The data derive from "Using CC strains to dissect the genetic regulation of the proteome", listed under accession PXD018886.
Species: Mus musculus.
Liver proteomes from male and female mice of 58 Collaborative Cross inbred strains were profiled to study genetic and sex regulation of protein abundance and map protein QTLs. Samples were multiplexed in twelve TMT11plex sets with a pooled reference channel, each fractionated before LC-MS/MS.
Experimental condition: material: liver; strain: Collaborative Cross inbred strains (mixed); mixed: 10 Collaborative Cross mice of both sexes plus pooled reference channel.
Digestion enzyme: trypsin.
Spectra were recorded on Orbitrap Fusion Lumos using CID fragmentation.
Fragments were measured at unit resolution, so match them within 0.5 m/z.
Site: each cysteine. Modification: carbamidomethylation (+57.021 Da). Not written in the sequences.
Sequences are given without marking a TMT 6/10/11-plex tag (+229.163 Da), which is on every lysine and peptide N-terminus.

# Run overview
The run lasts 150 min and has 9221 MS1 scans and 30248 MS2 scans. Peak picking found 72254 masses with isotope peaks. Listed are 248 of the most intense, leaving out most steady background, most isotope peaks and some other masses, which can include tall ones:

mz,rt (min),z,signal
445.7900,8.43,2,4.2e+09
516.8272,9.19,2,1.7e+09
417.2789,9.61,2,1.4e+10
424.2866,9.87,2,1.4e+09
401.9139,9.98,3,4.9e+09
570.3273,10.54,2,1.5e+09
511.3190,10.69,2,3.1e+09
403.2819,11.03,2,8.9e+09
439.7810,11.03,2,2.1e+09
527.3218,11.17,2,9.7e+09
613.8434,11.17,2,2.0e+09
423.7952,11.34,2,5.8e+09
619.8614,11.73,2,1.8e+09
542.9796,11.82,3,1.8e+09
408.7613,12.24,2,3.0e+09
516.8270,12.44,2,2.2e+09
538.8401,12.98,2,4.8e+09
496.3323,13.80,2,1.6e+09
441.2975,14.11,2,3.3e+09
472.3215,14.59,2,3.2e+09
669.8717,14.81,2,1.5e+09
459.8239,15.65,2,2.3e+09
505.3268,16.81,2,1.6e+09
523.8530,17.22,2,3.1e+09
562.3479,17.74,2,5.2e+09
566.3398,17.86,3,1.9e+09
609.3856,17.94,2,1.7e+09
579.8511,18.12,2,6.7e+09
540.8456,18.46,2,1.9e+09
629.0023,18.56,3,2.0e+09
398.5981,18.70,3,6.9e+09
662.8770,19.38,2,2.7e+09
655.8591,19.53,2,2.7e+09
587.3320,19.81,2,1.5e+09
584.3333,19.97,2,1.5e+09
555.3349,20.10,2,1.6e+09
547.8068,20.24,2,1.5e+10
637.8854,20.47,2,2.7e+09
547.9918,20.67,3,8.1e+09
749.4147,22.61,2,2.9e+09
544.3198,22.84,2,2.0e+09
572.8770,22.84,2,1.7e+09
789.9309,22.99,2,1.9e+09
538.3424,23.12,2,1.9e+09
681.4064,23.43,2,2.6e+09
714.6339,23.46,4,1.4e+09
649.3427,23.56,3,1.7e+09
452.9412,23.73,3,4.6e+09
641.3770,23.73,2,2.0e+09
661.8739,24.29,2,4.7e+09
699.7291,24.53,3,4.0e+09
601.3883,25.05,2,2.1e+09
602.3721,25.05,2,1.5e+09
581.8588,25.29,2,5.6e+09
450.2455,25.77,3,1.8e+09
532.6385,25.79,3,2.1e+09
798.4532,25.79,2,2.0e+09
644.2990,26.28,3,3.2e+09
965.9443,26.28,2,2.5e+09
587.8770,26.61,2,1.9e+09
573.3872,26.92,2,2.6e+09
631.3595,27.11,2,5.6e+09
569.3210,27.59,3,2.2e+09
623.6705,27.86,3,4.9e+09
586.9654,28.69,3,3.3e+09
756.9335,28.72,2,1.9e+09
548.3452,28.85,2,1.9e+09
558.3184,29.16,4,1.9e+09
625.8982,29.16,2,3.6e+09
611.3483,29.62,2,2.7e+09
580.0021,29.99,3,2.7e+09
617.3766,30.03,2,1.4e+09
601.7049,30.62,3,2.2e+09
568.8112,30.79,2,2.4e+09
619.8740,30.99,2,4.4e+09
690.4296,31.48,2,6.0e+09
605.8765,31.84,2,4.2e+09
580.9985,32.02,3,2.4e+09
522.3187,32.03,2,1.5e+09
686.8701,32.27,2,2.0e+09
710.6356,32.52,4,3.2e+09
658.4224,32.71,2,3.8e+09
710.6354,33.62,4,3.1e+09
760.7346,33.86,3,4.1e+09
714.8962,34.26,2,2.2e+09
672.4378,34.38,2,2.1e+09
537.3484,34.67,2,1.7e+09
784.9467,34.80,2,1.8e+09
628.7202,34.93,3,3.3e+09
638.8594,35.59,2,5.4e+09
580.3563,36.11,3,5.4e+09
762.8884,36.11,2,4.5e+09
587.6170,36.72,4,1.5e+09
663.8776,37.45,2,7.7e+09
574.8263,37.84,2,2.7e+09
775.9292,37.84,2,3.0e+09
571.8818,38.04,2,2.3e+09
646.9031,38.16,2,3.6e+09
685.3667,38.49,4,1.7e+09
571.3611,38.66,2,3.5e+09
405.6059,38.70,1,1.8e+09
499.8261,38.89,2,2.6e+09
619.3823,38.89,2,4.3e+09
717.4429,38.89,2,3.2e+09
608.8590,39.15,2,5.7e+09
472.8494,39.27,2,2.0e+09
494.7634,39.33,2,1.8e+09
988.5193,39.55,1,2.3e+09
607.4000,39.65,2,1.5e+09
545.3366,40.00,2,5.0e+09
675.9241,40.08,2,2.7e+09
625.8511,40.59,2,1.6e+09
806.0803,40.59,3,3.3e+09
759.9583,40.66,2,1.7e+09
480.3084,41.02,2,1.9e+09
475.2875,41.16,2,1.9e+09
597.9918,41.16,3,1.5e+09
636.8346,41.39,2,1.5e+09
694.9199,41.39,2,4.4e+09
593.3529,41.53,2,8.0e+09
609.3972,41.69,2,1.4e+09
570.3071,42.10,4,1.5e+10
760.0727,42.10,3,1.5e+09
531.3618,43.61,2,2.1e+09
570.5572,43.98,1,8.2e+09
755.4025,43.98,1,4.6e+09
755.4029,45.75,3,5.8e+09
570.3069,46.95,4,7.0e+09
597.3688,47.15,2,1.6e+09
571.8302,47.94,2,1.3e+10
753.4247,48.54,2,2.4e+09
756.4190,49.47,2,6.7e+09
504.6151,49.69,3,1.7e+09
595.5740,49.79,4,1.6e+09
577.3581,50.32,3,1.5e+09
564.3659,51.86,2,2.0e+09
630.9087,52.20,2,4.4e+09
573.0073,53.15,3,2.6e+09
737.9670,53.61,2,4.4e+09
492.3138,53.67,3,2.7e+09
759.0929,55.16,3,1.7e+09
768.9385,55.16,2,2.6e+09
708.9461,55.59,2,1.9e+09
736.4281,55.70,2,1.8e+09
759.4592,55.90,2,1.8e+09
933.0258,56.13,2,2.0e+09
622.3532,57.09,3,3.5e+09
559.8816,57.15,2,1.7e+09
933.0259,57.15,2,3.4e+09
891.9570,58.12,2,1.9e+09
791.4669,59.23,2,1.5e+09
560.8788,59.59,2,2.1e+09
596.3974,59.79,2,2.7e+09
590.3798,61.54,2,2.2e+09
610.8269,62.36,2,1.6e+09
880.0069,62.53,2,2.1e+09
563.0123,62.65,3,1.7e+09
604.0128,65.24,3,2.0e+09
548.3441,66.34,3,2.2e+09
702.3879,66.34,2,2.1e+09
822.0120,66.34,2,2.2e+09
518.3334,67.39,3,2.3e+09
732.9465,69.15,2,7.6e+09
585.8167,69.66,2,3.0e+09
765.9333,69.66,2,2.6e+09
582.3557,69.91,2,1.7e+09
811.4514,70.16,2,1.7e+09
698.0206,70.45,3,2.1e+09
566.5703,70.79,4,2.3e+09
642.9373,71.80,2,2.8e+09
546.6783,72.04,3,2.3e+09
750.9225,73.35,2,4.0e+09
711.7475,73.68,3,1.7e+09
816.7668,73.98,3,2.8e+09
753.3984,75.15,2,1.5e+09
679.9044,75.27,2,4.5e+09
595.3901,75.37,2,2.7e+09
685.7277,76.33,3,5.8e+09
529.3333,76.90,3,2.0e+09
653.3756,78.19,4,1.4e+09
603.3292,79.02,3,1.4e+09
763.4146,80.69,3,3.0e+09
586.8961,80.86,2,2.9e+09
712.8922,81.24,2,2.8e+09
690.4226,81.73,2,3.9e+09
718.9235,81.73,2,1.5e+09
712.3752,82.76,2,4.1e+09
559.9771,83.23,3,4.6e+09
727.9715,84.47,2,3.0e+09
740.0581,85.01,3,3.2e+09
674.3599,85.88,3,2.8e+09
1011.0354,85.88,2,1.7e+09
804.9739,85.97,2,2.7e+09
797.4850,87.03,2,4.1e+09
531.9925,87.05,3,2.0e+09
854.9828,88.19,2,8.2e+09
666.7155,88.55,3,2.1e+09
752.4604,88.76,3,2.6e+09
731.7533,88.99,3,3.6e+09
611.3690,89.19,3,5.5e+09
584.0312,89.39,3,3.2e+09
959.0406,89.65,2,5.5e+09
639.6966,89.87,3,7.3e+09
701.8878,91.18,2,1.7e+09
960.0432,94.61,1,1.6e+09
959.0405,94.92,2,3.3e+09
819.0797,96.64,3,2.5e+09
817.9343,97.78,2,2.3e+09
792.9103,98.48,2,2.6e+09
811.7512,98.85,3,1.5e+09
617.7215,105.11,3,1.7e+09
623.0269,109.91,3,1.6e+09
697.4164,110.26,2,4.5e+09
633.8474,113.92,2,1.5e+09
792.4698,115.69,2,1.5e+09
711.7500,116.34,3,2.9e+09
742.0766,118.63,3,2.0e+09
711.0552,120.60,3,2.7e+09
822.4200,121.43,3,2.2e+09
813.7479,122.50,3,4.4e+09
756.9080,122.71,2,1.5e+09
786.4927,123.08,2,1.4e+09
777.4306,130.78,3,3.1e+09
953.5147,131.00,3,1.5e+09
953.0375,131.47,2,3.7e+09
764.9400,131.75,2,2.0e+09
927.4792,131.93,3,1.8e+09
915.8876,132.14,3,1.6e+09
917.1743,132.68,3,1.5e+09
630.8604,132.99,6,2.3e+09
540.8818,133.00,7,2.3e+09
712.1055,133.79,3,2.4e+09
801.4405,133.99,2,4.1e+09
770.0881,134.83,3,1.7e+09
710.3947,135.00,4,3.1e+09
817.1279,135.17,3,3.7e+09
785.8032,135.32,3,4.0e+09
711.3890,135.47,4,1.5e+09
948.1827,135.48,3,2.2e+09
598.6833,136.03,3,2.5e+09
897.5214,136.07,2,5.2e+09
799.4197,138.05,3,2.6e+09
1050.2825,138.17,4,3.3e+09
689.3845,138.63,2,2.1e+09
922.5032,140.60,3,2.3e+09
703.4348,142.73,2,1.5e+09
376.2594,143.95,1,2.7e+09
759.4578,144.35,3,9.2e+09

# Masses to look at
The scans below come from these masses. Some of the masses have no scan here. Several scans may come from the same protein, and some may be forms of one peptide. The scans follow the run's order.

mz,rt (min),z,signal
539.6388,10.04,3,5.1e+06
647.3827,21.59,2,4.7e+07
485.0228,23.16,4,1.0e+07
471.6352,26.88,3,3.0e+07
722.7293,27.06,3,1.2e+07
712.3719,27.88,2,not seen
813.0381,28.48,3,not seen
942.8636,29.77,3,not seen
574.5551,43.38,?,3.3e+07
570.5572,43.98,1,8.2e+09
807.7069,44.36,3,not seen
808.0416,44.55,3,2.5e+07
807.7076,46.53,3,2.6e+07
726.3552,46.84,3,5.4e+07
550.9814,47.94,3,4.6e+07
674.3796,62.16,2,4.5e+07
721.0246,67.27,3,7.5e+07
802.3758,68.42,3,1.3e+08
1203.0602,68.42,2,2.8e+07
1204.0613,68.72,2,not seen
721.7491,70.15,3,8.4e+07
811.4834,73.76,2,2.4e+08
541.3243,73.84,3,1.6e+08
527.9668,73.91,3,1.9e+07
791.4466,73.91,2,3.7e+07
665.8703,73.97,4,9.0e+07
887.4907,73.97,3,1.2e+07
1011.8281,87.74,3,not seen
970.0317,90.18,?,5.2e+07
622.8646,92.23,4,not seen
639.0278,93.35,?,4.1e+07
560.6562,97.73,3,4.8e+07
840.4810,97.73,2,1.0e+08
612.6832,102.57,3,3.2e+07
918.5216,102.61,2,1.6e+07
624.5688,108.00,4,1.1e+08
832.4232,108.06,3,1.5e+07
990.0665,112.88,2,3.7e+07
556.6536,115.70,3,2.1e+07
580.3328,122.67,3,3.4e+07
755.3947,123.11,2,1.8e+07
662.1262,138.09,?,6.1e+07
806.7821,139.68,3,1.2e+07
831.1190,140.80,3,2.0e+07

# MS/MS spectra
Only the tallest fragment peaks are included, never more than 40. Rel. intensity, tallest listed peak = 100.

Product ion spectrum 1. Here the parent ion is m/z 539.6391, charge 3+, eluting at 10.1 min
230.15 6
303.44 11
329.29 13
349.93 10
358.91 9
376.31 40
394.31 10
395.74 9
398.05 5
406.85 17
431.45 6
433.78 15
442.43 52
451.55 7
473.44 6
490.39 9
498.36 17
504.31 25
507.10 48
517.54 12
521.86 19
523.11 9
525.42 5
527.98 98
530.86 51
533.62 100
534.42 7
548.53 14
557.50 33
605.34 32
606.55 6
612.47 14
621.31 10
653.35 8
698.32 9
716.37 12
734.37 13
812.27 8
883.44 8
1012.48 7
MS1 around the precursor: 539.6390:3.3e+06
Marked peaks:
376.31: y1 +K
504.31: y2 +Q
605.34: y3 +T
303.44: y3++
734.37: y4 +E
329.29: b1 +V
698.32: b5
349.93: b5++
812.27: b6 +N
406.85: b6++
883.44: b7 +A
442.43: b7++
1012.48: b8 +E
507.10: b8++
557.50: b9++ +T
621.31: b10++ +Q
716.37: y4-H2O
394.31: y5-H2O++
548.53: b9-H2O++
612.47: b10-H2O++
533.62: parent-H2O+++
Call: VPSGQNAETQK
Chance of being right: 0.99
Source protein: N-alpha-acetyltransferase 50 (Naa50, Q6PGB6)

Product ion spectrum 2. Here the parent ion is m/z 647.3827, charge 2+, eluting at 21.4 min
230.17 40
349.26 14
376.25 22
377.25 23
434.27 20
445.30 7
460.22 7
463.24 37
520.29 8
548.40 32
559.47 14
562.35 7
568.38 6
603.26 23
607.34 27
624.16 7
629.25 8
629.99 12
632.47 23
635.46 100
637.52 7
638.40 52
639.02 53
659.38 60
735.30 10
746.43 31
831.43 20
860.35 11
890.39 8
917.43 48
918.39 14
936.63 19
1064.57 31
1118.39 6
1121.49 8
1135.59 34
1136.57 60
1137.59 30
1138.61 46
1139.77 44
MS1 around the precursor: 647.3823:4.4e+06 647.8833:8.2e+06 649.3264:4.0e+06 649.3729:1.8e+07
Marked peaks:
376.25: y1 +K
463.24: y2 +S
562.35: y3 +V
659.38: y4 +P
746.43: y5 +S
860.35: y6 +N
917.43: y7 +G
377.25: b1 +F
434.27: b2 +G
548.40: b3 +N
635.46: b4 +S
831.43: b6 +PV
445.30: y2-H2O
349.26: a1
520.29: a3
607.34: a4
638.40: parent-H2O++
Call: FGNSPVSK
Chance of being right: 0.99
Source protein: Apolipoprotein B-100 (Apob, E9Q414)

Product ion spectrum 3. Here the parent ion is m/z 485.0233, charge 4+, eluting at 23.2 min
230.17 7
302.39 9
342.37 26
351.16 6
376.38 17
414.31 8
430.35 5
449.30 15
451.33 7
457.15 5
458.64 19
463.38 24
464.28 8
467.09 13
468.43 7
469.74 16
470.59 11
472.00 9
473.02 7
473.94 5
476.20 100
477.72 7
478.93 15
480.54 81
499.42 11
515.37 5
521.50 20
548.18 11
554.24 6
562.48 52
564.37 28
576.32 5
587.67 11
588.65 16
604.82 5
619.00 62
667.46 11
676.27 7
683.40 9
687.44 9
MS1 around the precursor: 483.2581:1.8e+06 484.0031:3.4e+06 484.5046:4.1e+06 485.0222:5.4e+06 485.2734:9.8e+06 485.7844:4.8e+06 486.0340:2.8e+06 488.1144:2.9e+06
Marked peaks:
376.38: y1 +K
463.38: y2 +S
564.37: y3 +T
515.37: b2 +RE
562.48: b7++
619.00: b8++ +L
687.44: b9++ +H
521.50: b11+++ +TS
683.40: y4-H2O
472.00: b6-H2O++
464.28: y2 M+1
Call: REMVSQYLHTSK
Chance of being right: 0.99
Source protein: Protein diaphanous homolog 1 (Diaph1, O08808)

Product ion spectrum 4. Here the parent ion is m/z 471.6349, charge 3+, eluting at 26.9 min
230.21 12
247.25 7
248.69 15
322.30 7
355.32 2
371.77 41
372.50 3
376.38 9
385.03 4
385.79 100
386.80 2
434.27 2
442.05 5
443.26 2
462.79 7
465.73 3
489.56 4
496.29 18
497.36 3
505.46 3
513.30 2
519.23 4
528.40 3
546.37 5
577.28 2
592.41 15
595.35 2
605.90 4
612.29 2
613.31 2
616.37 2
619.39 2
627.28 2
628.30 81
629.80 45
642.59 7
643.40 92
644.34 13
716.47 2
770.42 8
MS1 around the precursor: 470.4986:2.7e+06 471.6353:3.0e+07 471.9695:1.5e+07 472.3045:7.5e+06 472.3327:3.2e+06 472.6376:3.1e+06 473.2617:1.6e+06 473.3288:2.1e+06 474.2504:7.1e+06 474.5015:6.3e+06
Marked peaks:
376.38: y1 +K
546.37: y3 +GL
643.40: y4 +P
322.30: y4++
371.77: y5++ +V
770.42: b5
385.79: b5++
434.27: b6++ +P
462.79: b7++ +G
519.23: b8++ +L
528.40: y3-H2O
644.34: y4 M+1
Call: ALEQVPGLK
Chance of being right: 0.99
Source protein: Leucine rich repeat protein 2, neuronal (Lrrn2, Q6PHP6)

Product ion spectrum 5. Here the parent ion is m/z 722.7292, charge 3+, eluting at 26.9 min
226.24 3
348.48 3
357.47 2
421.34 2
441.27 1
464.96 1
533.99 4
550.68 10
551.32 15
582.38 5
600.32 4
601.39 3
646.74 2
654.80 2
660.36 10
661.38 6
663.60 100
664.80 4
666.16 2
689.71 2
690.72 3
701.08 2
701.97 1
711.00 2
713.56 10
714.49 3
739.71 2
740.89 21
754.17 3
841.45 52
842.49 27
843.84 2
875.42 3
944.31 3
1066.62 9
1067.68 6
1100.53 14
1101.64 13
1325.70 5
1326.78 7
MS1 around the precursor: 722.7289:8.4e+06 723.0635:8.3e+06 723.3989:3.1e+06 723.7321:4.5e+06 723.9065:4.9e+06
Marked peaks:
660.36: y6
875.42: y8 +SQ
1100.53: y10 +PQ
550.68: y10++
1325.70: y12 +PQ
663.60: y12++
600.32: b4
713.56: b5 +I
841.45: b6 +Q
1066.62: b8 +PQ
533.99: b8++
754.17: b12++
714.49: b5 M+1
842.49: b6 M+1
1067.68: b8 M+1
Call: VSPSIQPQPQSQPTSLSR
Chance of being right: 0.90
Source protein: Tensin-1 (Tns1, E9Q0S6)

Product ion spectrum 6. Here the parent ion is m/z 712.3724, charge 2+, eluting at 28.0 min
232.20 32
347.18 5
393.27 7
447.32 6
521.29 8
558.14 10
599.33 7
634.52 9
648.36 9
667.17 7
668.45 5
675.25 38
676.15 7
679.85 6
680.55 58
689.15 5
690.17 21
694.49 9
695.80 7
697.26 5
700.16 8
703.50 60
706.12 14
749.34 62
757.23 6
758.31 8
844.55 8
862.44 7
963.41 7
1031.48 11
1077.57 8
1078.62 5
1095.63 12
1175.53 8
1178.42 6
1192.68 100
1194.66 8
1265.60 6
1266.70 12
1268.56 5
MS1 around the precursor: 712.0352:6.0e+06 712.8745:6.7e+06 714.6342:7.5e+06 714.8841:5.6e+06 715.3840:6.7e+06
Marked peaks:
232.20: y2 +GR
347.18: y3 +N[Deamidated]
675.25: y6 +LTN
1031.48: y10
393.27: b1 +Y
521.29: b3 +GA
634.52: b4 +L
749.34: b5 +D
862.44: b6 +L
963.41: b7 +T
1077.57: b8 +N
1192.68: b9 +N[Deamidated]
844.55: b6-H2O
1175.53: b9-NH3
703.50: parent-H2O++
676.15: y6 M+1
1078.62: b8 M+1
Call: YGALDLTNN[Deamidated]GR
Chance of being right: 0.99
Source protein: Apolipoprotein B-100 (Apob, E9Q414)

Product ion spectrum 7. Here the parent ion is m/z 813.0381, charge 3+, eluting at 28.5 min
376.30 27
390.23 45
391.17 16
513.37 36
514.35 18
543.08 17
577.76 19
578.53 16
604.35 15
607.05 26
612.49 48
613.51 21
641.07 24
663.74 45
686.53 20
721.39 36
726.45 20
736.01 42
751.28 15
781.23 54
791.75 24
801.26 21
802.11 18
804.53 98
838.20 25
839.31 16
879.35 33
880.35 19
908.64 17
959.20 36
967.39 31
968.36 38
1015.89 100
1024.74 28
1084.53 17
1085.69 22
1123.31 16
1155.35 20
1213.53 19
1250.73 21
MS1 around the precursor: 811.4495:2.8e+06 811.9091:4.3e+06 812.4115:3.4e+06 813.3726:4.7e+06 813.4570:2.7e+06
Marked peaks:
390.23: y3 +SQR
604.35: y5 +TL
376.30: y6++ +M[Oxidation]
838.20: y7 +S
967.39: y8 +E
879.35: b6
577.76: b9++ +GM[Oxidation]A
686.53: b11++ +CG
736.01: b12++ +V
968.36: b16++
1024.74: b17++ +L
959.20: b16-H2O++
751.28: y6 or y13++
1123.31: y10 or b19-H2O++
391.17: y3 M+1
839.31: y7 M+1
880.35: b6 M+1
Call: NGSYDIGM[Oxidation]ACGVESM[Oxidation]TLSQR
Chance of being right: 0.90
Source protein: 3-ketoacyl-CoA thiolase B, peroxisomal (Acaa1b, Q8VCH0)

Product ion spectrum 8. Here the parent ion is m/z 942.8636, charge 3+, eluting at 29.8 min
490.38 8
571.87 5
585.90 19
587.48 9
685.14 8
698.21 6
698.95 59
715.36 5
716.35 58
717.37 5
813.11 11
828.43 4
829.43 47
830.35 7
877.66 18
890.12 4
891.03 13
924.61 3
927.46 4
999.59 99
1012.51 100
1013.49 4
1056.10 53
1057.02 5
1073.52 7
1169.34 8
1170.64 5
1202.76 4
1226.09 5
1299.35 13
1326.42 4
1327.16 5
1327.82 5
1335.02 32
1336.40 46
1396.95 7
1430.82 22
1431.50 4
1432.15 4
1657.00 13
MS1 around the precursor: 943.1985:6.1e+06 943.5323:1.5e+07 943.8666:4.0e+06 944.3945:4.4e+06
Marked peaks:
490.38: y2 +NK
829.43: y5 +LPE
1073.52: y7 +ED
1202.76: y8 +E
1430.82: y10 +PM
1657.00: y12 +PE
587.48: b1 +K
1170.64: b4 +EPK
585.90: b4++
1396.95: b6 +PE
698.95: b6++
813.11: b8++ +PM
877.66: b9++ +E
999.59: b11++ +ED
1169.34: b14++ +LPE
1226.09: b15++ +N
927.46: y6-NH3
1056.10: y14++ or b12++
830.35: y5 M+1
Call: KEPKPEPMEEDLPENK
Chance of being right: 0.99
Source protein: Stress-induced-phosphoprotein 1 (Stip1, Q60864)

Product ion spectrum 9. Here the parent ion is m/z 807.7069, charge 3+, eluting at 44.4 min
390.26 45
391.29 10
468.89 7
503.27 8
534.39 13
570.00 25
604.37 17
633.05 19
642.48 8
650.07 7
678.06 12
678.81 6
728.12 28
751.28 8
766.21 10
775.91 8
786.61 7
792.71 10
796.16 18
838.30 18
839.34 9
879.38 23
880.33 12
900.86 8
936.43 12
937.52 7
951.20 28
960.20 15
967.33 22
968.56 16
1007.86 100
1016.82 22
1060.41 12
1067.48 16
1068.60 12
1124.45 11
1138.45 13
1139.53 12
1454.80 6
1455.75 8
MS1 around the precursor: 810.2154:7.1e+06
Compared with scan 7, this peptide measures about 15.99 Da lighter. Shared peaks include that scan's b6, y3, y5, y7 and y8. Shifted by that mass, divided by the ion's charge: scan 7's b9++ to 570.00, b12++ to 728.12, b16++ to 960.20, b17++ to 1016.82.
Marked peaks:
390.26: y3 +SQR
503.27: y4 +L
604.37: y5 +T
751.28: y6 +M[Oxidation]
838.30: y7 +S
967.33: y8 +E
642.48: y11++ +CGV
766.21: b5
879.38: b6 +I
936.43: b7 +G
468.89: b7++
1067.48: b8 +M
1138.45: b9 +A
570.00: b9++
650.07: b10++ +C
1454.80: b12 +GV
728.12: b12++
792.71: b13++ +E
960.20: b16++ +SM[Oxidation]T
1016.82: b17++ +L
1060.41: b18++ +S
1124.45: b19++ +Q
1007.86: b17-H2O++
678.06: y12++ or b11++
391.29: y3 M+1
839.34: y7 M+1
880.33: b6 M+1
937.52: b7 M+1
1068.60: b8 M+1
Call: NGSYDIGMACGVESM[Oxidation]TLSQR
Chance of being right: 0.99
Source protein: 3-ketoacyl-CoA thiolase B, peroxisomal (Acaa1b, Q8VCH0)

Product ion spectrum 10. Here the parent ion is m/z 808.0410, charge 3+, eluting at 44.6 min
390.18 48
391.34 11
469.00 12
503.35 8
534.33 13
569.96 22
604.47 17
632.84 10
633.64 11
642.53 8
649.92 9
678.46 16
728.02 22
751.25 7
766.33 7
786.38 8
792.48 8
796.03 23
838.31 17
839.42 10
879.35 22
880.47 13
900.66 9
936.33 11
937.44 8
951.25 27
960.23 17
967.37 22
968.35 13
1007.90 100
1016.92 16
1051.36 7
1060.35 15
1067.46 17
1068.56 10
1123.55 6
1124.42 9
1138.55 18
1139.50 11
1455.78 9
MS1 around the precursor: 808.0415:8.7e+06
Marked peaks:
390.18: y3 +SQR
503.35: y4 +L
751.25: y6 +M[Oxidation]T
838.31: y7 +S
967.37: y8 +E
1123.55: y10 +GV
642.53: y11++ +C
766.33: b5
879.35: b6 +I
936.33: b7 +G
1067.46: b8 +M
1138.55: b9 +A
569.96: b9++
649.92: b10++ +C
678.46: b11++ +G
728.02: b12++ +V
792.48: b13++ +E
960.23: b16++ +SM[Oxidation]T
1016.92: b17++ +L
1060.35: b18++ +S
1124.42: b19++ +Q
1007.90: b17-H2O++
391.34: y3 M+1
839.42: y7 M+1
880.47: b6 M+1
937.44: b7 M+1
968.35: y8 M+1
1068.56: b8 M+1
1139.50: b9 M+1
Call: NGSYDIGMACGVESM[Oxidation]TLSQR as its M+1 isotope
Chance of being right: 0.98
Source protein: 3-ketoacyl-CoA thiolase B, peroxisomal (Acaa1b, Q8VCH0)

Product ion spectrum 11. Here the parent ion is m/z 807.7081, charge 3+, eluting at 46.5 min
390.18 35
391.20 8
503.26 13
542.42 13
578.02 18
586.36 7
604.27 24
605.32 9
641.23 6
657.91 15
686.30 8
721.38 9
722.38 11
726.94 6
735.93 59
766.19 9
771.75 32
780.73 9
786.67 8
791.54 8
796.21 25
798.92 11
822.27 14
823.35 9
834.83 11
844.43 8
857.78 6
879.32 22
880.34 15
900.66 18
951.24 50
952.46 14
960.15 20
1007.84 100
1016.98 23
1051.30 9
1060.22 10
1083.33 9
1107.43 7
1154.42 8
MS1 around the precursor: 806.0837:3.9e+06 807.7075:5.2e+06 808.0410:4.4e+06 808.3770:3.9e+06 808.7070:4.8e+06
The same precursor as scan 9, but 2 min later. A modification may sit on another residue here, which would move the fragments between the two sites. Shared peaks include scan 9's b5, b6, b16++, b18++, y3, y4 and y5.
Marked peaks:
390.18: y3 +SQR
503.26: y4 +L
604.27: y5 +T
822.27: y7 +SM
951.24: y8 +E
1107.43: y10 +GV
771.75: y14++
766.19: b5
879.32: b6 +I
1083.33: b8 +GM[Oxidation]
1154.42: b9 +A
657.91: b10++ +C
686.30: b11++ +G
735.93: b12++ +V
960.15: b16++
1060.22: b18++ +LS
586.36: y5-H2O
726.94: b12-H2O++
791.54: b13-H2O++
834.83: b14-H2O++
391.20: y3 M+1
605.32: y5 M+1
823.35: y7 M+1
880.34: b6 M+1
Call: NGSYDIGM[Oxidation]ACGVESMTLSQR
Chance of being right: 0.99
Source protein: 3-ketoacyl-CoA thiolase B, peroxisomal (Acaa1b, Q8VCH0)

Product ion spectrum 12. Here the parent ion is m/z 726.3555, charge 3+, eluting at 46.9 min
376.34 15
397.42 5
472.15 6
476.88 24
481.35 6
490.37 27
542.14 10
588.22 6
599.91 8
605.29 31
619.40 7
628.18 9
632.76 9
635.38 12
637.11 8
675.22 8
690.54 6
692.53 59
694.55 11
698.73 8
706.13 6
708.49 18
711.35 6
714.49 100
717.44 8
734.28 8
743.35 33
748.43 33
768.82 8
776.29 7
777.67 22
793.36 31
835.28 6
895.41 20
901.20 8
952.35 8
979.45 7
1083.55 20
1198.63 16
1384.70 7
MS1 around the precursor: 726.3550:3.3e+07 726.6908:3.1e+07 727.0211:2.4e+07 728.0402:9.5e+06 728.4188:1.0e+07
Marked peaks:
376.34: y1 +K
605.29: y3 +DN
692.53: y4 +S
793.36: y5 +T
397.42: y5++
979.45: y7 +GE
635.38: b3 +EYL
748.43: b4 +I
895.41: b5 +M[Oxidation]
952.35: b6 +G
476.88: b6++
1083.55: b7 +M
542.14: b7++
1198.63: b8 +D
599.91: b8++
628.18: b9++ +G
1384.70: b10 +E
743.35: b11++ +T
588.22: y3-NH3
675.22: y4-NH3
776.29: y5-NH3
481.35: y7-H2O++
632.76: y10-H2O++
619.40: b9-H2O++
734.28: b11-H2O++
835.28: b13-H2O++
490.37: y2 or y7++
901.20: y14-H2O++ or b14++
Call: EYLIM[Oxidation]GMDGETSDNK
Chance of being right: 0.98
Source protein: Complement C4-B (C4b, P01029) (or a close relative)

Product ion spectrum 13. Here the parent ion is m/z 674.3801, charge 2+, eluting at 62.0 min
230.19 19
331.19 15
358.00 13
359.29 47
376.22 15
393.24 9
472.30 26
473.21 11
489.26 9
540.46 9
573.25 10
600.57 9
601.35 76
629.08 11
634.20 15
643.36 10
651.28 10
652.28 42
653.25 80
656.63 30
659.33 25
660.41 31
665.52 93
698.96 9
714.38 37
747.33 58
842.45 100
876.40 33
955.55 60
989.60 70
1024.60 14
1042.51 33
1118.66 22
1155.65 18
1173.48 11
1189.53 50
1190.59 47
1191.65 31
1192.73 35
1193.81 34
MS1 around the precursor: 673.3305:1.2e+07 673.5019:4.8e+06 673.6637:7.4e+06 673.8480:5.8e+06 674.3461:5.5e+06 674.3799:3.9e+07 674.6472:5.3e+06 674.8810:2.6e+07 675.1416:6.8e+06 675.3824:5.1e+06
Marked peaks:
393.24: y3 +SMR
634.20: y5 +QI
747.33: y6 +L
876.40: y7 +E
989.60: y8 +L
359.29: b1 +E
472.30: b2 +L
601.35: b3 +E
714.38: b4 +L
842.45: b5 +Q
955.55: b6 +I
1042.51: b7 +S
1173.48: b8 +M
376.22: y3-NH3
489.26: y4-NH3
1024.60: b7-H2O
1155.65: b8-H2O
331.19: a1
573.25: a3
665.52: parent-H2O++
473.21: b2 M+1
Call: ELELQISMR
Chance of being right: 0.99
Source protein: Protein RUFY3 (Rufy3, Q9D394)

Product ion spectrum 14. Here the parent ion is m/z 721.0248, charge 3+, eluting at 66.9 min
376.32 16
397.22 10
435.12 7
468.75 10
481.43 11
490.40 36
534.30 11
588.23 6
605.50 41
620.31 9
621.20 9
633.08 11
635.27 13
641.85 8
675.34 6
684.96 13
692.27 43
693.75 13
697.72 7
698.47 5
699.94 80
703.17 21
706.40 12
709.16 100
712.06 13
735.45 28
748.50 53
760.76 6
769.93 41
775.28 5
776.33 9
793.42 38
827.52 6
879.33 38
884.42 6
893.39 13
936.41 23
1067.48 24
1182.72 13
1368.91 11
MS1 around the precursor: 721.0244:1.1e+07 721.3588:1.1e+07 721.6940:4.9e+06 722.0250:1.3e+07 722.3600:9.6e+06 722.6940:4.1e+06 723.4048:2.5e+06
Compared with scan 12, the neutral mass is about 15.99 Da lighter. The peaks in common include scan 12's b3, b4, y1, y3, y4, y5 and y5++. Shifted by that mass, divided by the ion's charge: scan 12's b5 to 879.33, b6 to 936.41, b6++ to 468.75, b7 to 1067.48, b7++ to 534.30.
Marked peaks:
376.32: y1 +K
605.50: y3 +DN
692.27: y4 +S
793.42: y5 +T
397.22: y5++
641.85: y10++
635.27: b3 +EYL
748.50: b4 +I
879.33: b5 +M
936.41: b6 +G
468.75: b6++
1067.48: b7 +M
534.30: b7++
1182.72: b8 +D
620.31: b9++ +G
684.96: b10++ +E
735.45: b11++ +T
588.23: y3-NH3
675.34: y4-NH3
775.28: y5-H2O
776.33: y5-NH3
481.43: y7-H2O++
633.08: y10-H2O++
698.47: y11-H2O++
769.93: b12-H2O++
827.52: b13-H2O++
884.42: b14-H2O++
490.40: y2 or y7++
Call: EYLIMGMDGETSDNK
Chance of being right: 0.99
Source protein: Complement C4-B (C4b, P01029) (or a close relative)

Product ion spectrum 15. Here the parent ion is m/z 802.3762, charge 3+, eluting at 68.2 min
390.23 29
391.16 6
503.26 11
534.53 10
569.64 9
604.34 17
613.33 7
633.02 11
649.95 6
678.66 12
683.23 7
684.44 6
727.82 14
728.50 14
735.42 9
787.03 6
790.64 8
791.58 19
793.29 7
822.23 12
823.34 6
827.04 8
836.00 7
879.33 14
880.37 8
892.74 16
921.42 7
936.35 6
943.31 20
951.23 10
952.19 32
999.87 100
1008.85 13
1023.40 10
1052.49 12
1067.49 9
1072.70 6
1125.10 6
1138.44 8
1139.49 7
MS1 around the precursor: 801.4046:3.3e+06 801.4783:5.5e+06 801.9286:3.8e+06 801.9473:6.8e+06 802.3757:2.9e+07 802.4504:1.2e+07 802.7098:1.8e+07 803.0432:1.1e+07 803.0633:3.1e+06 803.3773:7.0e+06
Compared with scan 9, the neutral mass is about 15.99 Da lighter. Recurring here: that scan's b7, b8, b9, b10++, b12++, y3, y4 and y5. Moved by the same mass, divided by the ion's charge: scan 9's b16++ to 952.19, b17++ to 1008.85, y7 to 822.23, y8 to 951.23.
Marked peaks:
390.23: y3 +SQR
503.26: y4 +L
604.34: y5 +T
822.23: y7 +SM
951.23: y8 +E
879.33: b6
936.35: b7 +G
1067.49: b8 +M
1138.44: b9 +A
649.95: b10++ +C
678.66: b11++ +G
727.82: b12++ +V
836.00: b14++ +ES
952.19: b16++ +MT
1008.85: b17++ +L
827.04: b14-H2O++
999.87: b17-H2O++
735.42: y6 or y13++
391.16: y3 M+1
823.34: y7 M+1
880.37: b6 M+1
1139.49: b9 M+1
Call: NGSYDIGMACGVESMTLSQR
Chance of being right: 0.99
Source protein: 3-ketoacyl-CoA thiolase B, peroxisomal (Acaa1b, Q8VCH0)

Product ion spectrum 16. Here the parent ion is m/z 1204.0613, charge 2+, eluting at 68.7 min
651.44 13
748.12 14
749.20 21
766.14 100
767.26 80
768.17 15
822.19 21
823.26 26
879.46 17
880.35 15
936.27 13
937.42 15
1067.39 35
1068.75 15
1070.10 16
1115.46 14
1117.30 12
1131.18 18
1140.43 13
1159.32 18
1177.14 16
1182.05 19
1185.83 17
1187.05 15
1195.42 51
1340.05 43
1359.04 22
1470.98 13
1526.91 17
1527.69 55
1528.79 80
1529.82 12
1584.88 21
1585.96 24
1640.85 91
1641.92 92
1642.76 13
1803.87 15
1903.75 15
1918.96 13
Marked peaks:
822.19: y7
651.44: b4
766.14: b5 +D
879.46: b6 +I
936.27: b7 +G
1067.39: b8 +M
748.12: b5-H2O
749.20: b5-NH3
Call: NGSYDIGMACGVESMTLSQR as its M+2 isotope
Chance of being right: 0.55
Runners-up: NGSYDIGMACGVESMTLSQ[Deamidated]R as its M+1 isotope [0.30]; another sequence or form [0.15]
Source protein: 3-ketoacyl-CoA thiolase B, peroxisomal (Acaa1b, Q8VCH0)

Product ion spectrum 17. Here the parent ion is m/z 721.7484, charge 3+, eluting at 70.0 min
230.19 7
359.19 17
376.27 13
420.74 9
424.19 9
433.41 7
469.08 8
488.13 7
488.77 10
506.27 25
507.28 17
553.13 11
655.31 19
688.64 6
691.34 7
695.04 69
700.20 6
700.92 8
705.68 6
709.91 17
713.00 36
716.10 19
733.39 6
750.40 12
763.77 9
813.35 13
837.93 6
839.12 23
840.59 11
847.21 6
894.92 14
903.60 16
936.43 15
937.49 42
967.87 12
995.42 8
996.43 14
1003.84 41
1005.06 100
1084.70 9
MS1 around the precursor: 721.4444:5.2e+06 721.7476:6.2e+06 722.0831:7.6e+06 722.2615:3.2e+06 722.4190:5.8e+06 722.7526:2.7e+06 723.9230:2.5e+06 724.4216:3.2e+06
Marked peaks:
376.27: y1 +K
733.39: y2 +K
553.13: y5++ +EEL
359.19: b1 +E
488.13: b2 +E
847.21: b5 +AQC
424.19: b5++ or y3++
Call: EEAQCLVEELKK
Chance of being right: 0.90
Source protein: Cytochrome P450 2B9 (Cyp2b9, P12790) (or a close relative)

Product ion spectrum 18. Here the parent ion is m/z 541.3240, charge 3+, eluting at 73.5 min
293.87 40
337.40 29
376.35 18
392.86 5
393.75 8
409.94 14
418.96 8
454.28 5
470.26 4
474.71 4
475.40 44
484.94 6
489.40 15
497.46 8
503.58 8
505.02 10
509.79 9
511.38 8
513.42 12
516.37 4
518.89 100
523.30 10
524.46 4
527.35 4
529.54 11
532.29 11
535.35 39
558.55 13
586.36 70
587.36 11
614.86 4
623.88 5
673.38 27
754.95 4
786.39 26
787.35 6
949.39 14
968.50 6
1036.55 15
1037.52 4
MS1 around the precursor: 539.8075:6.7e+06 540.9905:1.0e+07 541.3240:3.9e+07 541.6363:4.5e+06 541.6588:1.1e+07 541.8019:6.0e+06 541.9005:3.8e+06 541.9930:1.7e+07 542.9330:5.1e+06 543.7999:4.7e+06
Marked peaks:
376.35: y1 +K
489.40: y2 +I
586.36: y3 +P
293.87: y3++
418.96: y5++ +YS
503.58: y7++ +GL
529.54: b3 +ADL
786.39: b6 +SGL
393.75: b6++
1036.55: b8 +YS
518.89: b8++
623.88: b10++ +PI
409.94: y5-H2O++
511.38: b3-H2O
509.79: b8-H2O++
558.55: b9-H2O++
614.86: b10-H2O++
337.40: b5++ or y4++
475.40: y6++ or b7++
673.38: y4 or b5
949.39: b7 or y6
535.35: parent-H2O+++
587.36: y3 M+1
787.35: b6 M+1
1037.52: b8 M+1
Call: ADLSGLYSPIK
Chance of being right: 0.99
Source protein: Apolipoprotein B-100 (Apob, E9Q414)

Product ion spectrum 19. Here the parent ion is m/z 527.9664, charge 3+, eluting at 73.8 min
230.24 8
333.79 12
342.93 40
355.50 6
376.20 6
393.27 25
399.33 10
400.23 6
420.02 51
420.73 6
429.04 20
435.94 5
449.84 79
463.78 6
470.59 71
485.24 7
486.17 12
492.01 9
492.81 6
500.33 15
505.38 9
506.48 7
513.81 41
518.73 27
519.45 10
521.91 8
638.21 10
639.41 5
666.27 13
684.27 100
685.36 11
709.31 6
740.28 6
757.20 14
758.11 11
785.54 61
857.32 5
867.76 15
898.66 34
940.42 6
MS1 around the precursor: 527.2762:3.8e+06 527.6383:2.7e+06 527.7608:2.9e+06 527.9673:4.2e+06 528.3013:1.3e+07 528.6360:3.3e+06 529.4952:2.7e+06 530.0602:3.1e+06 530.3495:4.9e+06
Marked peaks:
486.17: y4
684.27: y6 +PT
342.93: y6++
399.33: y7++ +I
638.21: b4
785.54: b5 +F
393.27: b5++
898.66: b6 +I
449.84: b6++
666.27: y6-H2O
333.79: y6-H2O++
463.78: y8-H2O++
685.36: y6 M+1
Call: DPPVFIPTPVDR
Chance of being right: 0.90
Source protein: MKIAA0225 protein (Nup205, Q6ZQG1)

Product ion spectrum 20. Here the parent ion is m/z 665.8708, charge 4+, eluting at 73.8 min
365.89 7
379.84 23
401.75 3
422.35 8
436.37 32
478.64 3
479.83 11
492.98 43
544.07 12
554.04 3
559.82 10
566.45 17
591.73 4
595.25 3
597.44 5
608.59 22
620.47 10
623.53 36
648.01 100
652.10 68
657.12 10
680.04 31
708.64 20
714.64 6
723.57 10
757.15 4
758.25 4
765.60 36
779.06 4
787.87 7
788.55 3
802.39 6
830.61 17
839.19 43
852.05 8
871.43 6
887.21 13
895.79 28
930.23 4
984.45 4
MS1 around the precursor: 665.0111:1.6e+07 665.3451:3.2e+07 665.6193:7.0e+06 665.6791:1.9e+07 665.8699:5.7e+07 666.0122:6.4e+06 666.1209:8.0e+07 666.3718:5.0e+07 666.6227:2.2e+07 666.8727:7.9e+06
Marked peaks:
802.39: y5
401.75: y5++
479.83: y6++ +R
544.07: y7++ +Q
608.59: y8++ +E
652.10: y9++ +S
708.64: y10++ +L
765.60: y11++ +N
839.19: y12++ +F
559.82: y12+++
895.79: y13++ +L
597.44: y13+++
595.25: b4
758.25: b5 +Y
379.84: b5++
871.43: b6 +L
436.37: b6++
984.45: b7 +L
492.98: b7++
566.45: b8++ +F
623.53: b9++ +N
680.04: b10++ +L
723.57: b11++ +S
787.87: b12++ +E
852.05: b13++ +Q
930.23: b14++ +R
620.47: b14+++
779.06: b12-H2O++
Call: HGGNYLLFNLSEQRPDITK
Chance of being right: 0.99
Source protein: Tensin-1 (Tns1, E9Q0S6)

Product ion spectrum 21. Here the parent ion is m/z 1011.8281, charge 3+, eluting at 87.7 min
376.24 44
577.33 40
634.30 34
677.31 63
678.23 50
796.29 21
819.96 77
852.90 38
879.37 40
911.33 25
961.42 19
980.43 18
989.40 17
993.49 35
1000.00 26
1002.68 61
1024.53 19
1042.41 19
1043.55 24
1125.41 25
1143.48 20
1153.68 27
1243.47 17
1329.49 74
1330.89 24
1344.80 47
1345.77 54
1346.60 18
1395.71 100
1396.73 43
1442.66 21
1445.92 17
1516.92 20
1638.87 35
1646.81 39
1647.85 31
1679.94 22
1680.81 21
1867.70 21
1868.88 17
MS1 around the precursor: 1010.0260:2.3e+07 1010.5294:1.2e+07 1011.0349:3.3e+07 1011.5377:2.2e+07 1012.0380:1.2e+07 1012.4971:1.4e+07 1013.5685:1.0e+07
Marked peaks:
577.33: y5
879.37: y9
1125.41: y11 +DM
1329.49: y13 +GF
1442.66: y14 +I
1638.87: y16 +PV
819.96: y16++
911.33: b6
1024.53: b7 +L
1153.68: b8 +E
634.30: b10++ +GG
1395.71: b11 +Q
796.29: b13++ +PV
852.90: b14++ +I
1396.73: b11 M+1
Call: STTTYQLEGGQPVIGFDMGGTSTDVSR
Chance of being right: 0.90
Source protein: 5-oxoprolinase (Oplah, Q8K010)

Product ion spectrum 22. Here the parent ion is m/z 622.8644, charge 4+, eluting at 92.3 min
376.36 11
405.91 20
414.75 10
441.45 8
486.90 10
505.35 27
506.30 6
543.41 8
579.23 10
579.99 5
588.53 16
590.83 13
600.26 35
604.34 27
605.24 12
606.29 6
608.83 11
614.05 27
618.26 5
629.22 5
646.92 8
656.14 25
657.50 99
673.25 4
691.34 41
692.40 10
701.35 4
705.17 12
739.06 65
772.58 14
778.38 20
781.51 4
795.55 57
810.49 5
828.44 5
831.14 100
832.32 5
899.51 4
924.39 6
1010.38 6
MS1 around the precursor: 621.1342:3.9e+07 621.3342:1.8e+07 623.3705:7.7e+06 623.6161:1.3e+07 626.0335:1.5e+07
Marked peaks:
376.36: y1 +K
505.35: y2 +E
604.34: y3 +V
691.34: y4 +S
828.44: y5 +H
414.75: y5++
588.53: y8++ +YIA
486.90: b4++
657.50: b7++ +LLD
739.06: b8++ +Y
795.55: b9++ +I
831.14: b10++ +A
705.17: b14+++
810.49: y5-H2O
600.26: b11+++ or b6++
506.30: y2 M+1
605.24: y3 M+1
692.40: y4 M+1
Call: KQQELLDYIAHSVEK
Chance of being right: 0.99
Source protein: Cytochrome P450 2B9 (Cyp2b9, P12790)

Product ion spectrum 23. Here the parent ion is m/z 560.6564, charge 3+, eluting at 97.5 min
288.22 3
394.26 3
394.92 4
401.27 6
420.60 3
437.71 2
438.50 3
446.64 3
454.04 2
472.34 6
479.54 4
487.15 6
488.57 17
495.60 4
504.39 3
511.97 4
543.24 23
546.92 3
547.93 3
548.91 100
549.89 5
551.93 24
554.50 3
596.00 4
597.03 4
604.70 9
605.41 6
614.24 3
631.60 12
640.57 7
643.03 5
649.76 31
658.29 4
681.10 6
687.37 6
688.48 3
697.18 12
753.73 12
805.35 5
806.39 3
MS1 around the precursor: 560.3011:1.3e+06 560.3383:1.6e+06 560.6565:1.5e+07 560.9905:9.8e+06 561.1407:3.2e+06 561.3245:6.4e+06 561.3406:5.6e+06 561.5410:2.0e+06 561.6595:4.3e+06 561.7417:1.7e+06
Marked peaks:
288.22: y2 +LR
401.27: y3 +L
472.34: y4 +A
687.37: y6 +QS
658.29: b4
805.35: b5 +F
604.70: b9++
697.18: b11++ +AL
753.73: b12++ +L
631.60: b10-H2O++
688.48: y6 M+1
806.39: b5 M+1
Call: LDVTFSTQSALLR
Chance of being right: 0.90
Source protein: Apolipoprotein B-100 (Apob, E9Q414)

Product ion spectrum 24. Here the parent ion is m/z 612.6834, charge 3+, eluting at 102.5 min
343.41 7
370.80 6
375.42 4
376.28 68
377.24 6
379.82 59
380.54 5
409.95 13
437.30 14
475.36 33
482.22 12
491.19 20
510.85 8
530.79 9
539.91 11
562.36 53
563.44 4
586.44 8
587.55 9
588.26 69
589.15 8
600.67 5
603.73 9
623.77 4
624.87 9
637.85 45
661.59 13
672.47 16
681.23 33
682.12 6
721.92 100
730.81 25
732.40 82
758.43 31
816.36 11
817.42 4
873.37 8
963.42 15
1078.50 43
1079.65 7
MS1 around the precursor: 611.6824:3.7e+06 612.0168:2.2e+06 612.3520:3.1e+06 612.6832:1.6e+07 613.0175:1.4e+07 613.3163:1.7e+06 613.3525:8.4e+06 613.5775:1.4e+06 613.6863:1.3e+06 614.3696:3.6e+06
Marked peaks:
376.28: y1 +K
475.36: y2 +V
562.36: y3 +S
661.59: y4 +V
758.43: y5 +P
379.82: y5++
873.37: y6 +D
437.30: y6++
510.85: y7++ +F
624.87: y9++ +PM
816.36: b6
963.42: b7 +F
482.22: b7++
1078.50: b8 +D
539.91: b8++
637.85: b10++ +PV
730.81: b12++ +SV
530.79: b8-H2O++
721.92: b12-H2O++
588.26: b4 or b9++
672.47: b11-H2O++ or y10-H2O++
681.23: b11++ or y10++
377.24: y1 M+1
563.44: y3 M+1
817.42: b6 M+1
1079.65: b8 M+1
Call: SASLPMFDPVSVK
Chance of being right: 0.99
Source protein: Apolipoprotein B-100 (Apob, E9Q414)

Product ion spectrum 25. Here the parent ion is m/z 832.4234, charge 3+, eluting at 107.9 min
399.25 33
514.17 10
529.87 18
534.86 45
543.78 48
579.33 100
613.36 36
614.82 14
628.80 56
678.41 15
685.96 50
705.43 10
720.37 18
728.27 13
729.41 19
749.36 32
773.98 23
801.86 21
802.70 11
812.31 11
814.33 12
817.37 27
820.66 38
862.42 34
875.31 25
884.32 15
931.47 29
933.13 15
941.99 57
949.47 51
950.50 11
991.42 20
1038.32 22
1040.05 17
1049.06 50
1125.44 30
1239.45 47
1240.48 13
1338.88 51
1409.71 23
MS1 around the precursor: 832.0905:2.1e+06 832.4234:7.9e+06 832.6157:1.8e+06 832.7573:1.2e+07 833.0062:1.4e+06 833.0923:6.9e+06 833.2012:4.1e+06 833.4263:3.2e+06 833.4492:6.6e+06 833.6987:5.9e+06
Marked peaks:
399.25: y3 +HSR
514.17: y4 +D
613.36: y5 +V
728.27: y6 +D
875.31: y7 +F
1038.32: y8 +Y
1125.44: y9 +S
1239.45: y10 +N
1409.71: y12 +AV
705.43: y12++
773.98: y13++ +H
817.37: y14++ +S
678.41: b4
749.36: b5 +A
862.42: b6 +L
949.47: b7 +S
543.78: b8++ +H
579.33: b9++ +A
628.80: b10++ +V
685.96: b11++ +N
729.41: b12++ +S
884.32: b14++ +YF
941.99: b15++ +D
1049.06: b17++ +VD
931.47: b7-H2O
720.37: b12-H2O++
801.86: b13-H2O++
933.13: b15-H2O++
1040.05: b17-H2O++
991.42: b16++ or y17++
950.50: b7 M+1
1240.48: y10 M+1
Call: ATLYALSHAVNSYFDVDHSR
Chance of being right: 0.99
Source protein: Apolipoprotein B-100 (Apob, E9Q414)

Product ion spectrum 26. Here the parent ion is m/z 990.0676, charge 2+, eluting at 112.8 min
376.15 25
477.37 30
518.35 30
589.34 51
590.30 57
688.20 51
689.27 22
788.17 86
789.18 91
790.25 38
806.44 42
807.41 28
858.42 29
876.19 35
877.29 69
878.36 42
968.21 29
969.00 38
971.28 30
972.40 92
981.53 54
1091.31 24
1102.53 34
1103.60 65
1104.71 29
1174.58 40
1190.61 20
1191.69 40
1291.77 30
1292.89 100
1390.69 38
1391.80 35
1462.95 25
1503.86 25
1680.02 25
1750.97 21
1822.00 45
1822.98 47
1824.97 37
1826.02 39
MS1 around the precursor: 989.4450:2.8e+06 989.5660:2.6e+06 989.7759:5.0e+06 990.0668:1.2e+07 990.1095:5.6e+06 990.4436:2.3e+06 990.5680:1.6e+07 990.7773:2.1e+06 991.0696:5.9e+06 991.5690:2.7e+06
Marked peaks:
376.15: y1 +K
477.37: y2 +T
590.30: y3 +L
806.44: y5 +SE
877.29: y6 +A
1103.60: y8 +LL
1190.61: y9 +S
1291.77: y10 +T
1390.69: y11 +V
518.35: b3 +AGC
589.34: b4 +A
688.20: b5 +V
789.18: b6 +T
876.19: b7 +S
1102.53: b9 +LL
858.42: b7-H2O
689.27: b5 M+1
790.25: b6 M+1
807.41: y5 M+1
878.36: y6 M+1
1104.71: y8 M+1
1391.80: y11 M+1
Call: AGCAVTSLLASELTK
Chance of being right: 0.99
Source protein: Protein diaphanous homolog 1 (Diaph1, O08808)

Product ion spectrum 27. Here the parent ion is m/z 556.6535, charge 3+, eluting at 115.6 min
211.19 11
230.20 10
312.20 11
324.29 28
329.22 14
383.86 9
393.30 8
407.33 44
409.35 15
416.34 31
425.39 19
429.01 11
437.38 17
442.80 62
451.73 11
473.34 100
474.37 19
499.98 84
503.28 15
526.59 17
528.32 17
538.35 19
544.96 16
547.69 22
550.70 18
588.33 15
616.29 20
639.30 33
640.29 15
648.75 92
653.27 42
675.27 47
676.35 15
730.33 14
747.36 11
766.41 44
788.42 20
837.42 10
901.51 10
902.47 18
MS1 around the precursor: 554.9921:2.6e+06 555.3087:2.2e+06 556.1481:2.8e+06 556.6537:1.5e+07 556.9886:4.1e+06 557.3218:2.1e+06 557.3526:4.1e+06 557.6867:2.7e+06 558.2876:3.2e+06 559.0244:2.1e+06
Marked peaks:
312.20: y2 +HR
538.35: y4 +LL
653.27: y5 +D
766.41: y6 +L
383.86: y6++
837.42: y7 +A
503.28: b2 +CI
616.29: b3 +L
730.33: b4 +N
416.34: b5++ +T
902.47: b6 +A
451.73: b6++
747.36: b11++
442.80: b6-H2O++
588.33: a3
550.70: parent-H2O+++
Call: CILNTALDLLHR
Chance of being right: 0.99
Source protein: Isochorismatase domain-containing protein 2A (Isoc2a, P85094)

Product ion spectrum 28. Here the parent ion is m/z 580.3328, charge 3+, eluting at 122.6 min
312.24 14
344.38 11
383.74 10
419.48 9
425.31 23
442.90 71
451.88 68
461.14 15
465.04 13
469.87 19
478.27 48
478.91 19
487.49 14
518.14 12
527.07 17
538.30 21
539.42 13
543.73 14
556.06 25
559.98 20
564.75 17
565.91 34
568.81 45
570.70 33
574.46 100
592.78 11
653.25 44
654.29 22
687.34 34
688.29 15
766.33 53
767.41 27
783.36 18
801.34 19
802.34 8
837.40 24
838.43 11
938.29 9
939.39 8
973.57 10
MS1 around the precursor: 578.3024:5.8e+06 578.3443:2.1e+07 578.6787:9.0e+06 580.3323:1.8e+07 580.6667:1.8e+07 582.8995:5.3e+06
Against scan 27, the neutral mass is about 71.04 Da heavier. Recurring here: that scan's y2, y4, y5, y6, y6++ and y7. Shifted by that mass, divided by the ion's charge: scan 27's b3 to 687.34 (b4 here), b4 to 801.34 (b5 here), b5++ to 451.88 (b6++ here), b6 to 973.57 (b7 here), b6++ to 487.49 (b7++ here).
Marked peaks:
312.24: y2 +HR
425.31: y3 +L
538.30: y4 +L
653.25: y5 +D
766.33: y6 +L
383.74: y6++
837.40: y7 +A
419.48: y7++
469.87: y8++ +T
527.07: y9++ +N
461.14: b2 +AC
687.34: b4 +IL
801.34: b5 +N
451.88: b6++ +T
973.57: b7 +A
487.49: b7++
543.73: b8++ +L
442.90: b6-H2O++
478.27: b7-H2O++
783.36: b5-H2O or b12++
574.46: parent-H2O+++
654.29: y5 M+1
688.29: b4 M+1
767.41: y6 M+1
802.34: b5 M+1
838.43: y7 M+1
Call: ACILNTALDLLHR
Chance of being right: 0.99
Source protein: Isochorismatase domain-containing protein 2A (Isoc2a, P85094)

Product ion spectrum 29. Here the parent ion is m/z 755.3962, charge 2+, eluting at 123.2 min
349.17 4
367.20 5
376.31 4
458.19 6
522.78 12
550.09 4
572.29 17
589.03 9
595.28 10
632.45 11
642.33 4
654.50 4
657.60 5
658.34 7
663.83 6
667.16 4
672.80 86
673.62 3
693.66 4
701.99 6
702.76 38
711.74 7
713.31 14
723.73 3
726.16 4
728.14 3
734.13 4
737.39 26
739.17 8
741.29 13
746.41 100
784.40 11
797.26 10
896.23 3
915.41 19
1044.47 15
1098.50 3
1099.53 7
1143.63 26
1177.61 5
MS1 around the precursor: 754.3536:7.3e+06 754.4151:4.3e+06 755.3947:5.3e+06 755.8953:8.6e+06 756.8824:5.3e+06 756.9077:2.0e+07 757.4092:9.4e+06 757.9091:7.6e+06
Marked peaks:
367.20: y3 +NSF
595.28: y5 +EV
726.16: y6 +M
797.26: y7 +A
896.23: y8 +V
713.31: b5
784.40: b6 +A
915.41: b7 +M
1044.47: b8 +E
1143.63: b9 +V
349.17: y3-H2O
746.41: parent-H2O++
Call: ALEAVAMEVNSF
Chance of being right: 0.99
Source protein: 5-oxoprolinase (Oplah, Q8K010)

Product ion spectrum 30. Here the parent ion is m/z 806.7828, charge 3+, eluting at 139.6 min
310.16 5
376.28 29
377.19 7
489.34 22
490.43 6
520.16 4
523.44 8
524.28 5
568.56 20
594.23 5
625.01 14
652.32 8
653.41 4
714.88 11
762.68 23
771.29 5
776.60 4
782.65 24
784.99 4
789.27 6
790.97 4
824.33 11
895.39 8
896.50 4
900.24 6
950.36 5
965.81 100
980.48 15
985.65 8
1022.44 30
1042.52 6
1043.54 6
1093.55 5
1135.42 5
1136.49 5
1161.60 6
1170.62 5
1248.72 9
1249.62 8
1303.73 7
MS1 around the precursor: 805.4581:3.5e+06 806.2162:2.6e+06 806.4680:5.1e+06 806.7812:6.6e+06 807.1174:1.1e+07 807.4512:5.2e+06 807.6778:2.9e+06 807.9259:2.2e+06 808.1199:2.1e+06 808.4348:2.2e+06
Marked peaks:
376.28: y1 +K
489.34: y2 +I
652.32: y3 +Y
895.39: y5 +DQ
1042.52: y6 +F
1170.62: y7 +Q
568.56: b8++
1248.72: b9 +I
625.01: b9++
762.68: b11++ +QF
965.81: b14++ +DQY
1022.44: b15++ +I
377.19: y1 M+1
490.43: y2 M+1
896.50: y5 M+1
1249.62: b9 M+1
Call: LSQLETYAIQFDQYIK
Chance of being right: 0.90
Source protein: Apolipoprotein B-100 (Apob, E9Q414)

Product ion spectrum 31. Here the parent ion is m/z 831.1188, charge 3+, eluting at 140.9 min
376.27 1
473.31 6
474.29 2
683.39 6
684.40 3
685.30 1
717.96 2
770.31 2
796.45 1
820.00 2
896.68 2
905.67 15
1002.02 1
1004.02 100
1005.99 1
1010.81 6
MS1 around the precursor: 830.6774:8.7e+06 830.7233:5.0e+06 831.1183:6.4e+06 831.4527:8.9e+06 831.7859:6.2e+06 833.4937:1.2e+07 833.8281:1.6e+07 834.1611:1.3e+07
Marked peaks:
376.27: y1 +K
473.31: y2 +P
683.39: y4 +PL
474.29: y2 M+1
684.40: y4 M+1
Call: QSLAESLFAWACQSPLPK
Chance of being right: 0.60
Runners-up: another sequence or form [0.40]
Source protein: MKIAA0225 protein (Nup205, Q6ZQG1), if the peptide is right

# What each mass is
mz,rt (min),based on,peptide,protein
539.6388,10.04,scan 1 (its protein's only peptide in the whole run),VPSGQNAETQK,Naa50 (rests on one peptide)
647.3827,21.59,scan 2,FGNSPVSK,Apob
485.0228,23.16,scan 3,REMVSQYLHTSK,Diaph1
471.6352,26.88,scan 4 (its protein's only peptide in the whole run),ALEQVPGLK,Lrrn2 (rests on one peptide)
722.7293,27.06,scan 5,VSPSIQPQPQSQPTSLSR,Tns1
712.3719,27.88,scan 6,YGALDLTNN[Deamidated]GR,Apob
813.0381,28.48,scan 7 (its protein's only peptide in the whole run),NGSYDIGM[Oxidation]ACGVESM[Oxidation]TLSQR,Acaa1b (rests on one peptide)
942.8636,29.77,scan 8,KEPKPEPMEEDLPENK,Stip1
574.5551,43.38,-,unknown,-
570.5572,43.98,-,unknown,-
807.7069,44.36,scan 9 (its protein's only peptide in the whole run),NGSYDIGMACGVESM[Oxidation]TLSQR,Acaa1b (rests on one peptide)
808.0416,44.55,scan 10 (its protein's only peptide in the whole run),NGSYDIGMACGVESM[Oxidation]TLSQR as its M+1 isotope,Acaa1b (rests on one peptide)
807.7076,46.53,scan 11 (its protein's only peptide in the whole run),NGSYDIGM[Oxidation]ACGVESMTLSQR,Acaa1b (rests on one peptide)
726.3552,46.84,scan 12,EYLIM[Oxidation]GMDGETSDNK,C4b (or a close relative)
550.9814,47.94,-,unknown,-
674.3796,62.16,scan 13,ELELQISMR,Rufy3
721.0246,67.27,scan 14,EYLIMGMDGETSDNK,C4b (or a close relative)
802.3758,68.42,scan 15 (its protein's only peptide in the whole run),NGSYDIGMACGVESMTLSQR,Acaa1b (rests on one peptide)
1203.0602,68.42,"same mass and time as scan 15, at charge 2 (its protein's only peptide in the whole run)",NGSYDIGMACGVESMTLSQR,Acaa1b (rests on one peptide)
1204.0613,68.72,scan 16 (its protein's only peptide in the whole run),NGSYDIGMACGVESMTLSQR as its M+2 isotope (uncertain),Acaa1b (rests on one peptide)
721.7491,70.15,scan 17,EEAQCLVEELKK,Cyp2b9 (or a close relative)
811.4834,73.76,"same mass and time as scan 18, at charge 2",ADLSGLYSPIK,Apob
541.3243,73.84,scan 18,ADLSGLYSPIK,Apob
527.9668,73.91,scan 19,DPPVFIPTPVDR,Nup205
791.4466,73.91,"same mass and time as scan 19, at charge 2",DPPVFIPTPVDR,Nup205
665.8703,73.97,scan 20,HGGNYLLFNLSEQRPDITK,Tns1
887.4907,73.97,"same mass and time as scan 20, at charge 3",HGGNYLLFNLSEQRPDITK,Tns1
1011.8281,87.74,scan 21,STTTYQLEGGQPVIGFDMGGTSTDVSR,Oplah
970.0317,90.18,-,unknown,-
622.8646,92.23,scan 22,KQQELLDYIAHSVEK,Cyp2b9
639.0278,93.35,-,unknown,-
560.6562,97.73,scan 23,LDVTFSTQSALLR,Apob
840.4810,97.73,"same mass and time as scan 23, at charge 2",LDVTFSTQSALLR,Apob
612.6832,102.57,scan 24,SASLPMFDPVSVK,Apob
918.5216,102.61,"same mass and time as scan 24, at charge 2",SASLPMFDPVSVK,Apob
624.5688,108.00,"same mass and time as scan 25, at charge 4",ATLYALSHAVNSYFDVDHSR,Apob
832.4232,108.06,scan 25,ATLYALSHAVNSYFDVDHSR,Apob
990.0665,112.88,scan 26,AGCAVTSLLASELTK,Diaph1
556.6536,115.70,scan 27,CILNTALDLLHR,Isoc2a
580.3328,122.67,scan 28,ACILNTALDLLHR,Isoc2a
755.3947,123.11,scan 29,ALEAVAMEVNSF,Oplah
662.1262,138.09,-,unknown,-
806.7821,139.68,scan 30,LSQLETYAIQFDQYIK,Apob
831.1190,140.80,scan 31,QSLAESLFAWACQSPLPK (uncertain),"Nup205, if the peptide is right"

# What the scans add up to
- Scans 2, 6, 18, 23, 24, 25 and 30: 7 peptides of Apolipoprotein B-100 (Apob, E9Q414). These scans cover residues 440-459, 642-654, 1443-1450, 1587-1599, 1803-1813, 2014-2024 and 2170-2185 of its 4505 residues.
- Scans 3 and 26: 2 peptides of Protein diaphanous homolog 1 (Diaph1, O08808). These scans cover residues 113-124 and 1208-1222 of its 1255 residues.
- Scans 5 and 20: 2 peptides of Tensin-1 (Tns1, E9Q0S6). These scans cover residues 153-170 and 222-240 of its 1888 residues.
- Scans 17 and 22: 2 peptides of Cytochrome P450 2B9 (Cyp2b9, P12790). These scans cover residues 148-159 and 237-251 of its 491 residues. 1 of the peptides could also come from a close relative.
- Scans 21 and 29: 2 peptides of 5-oxoprolinase (Oplah, Q8K010). These scans cover residues 298-324 and 426-437 of its 1288 residues.
- Scans 27 and 28: 2 peptides of Isochorismatase domain-containing protein 2A (Isoc2a, P85094). These scans cover residues 113-125 of its 206 residues.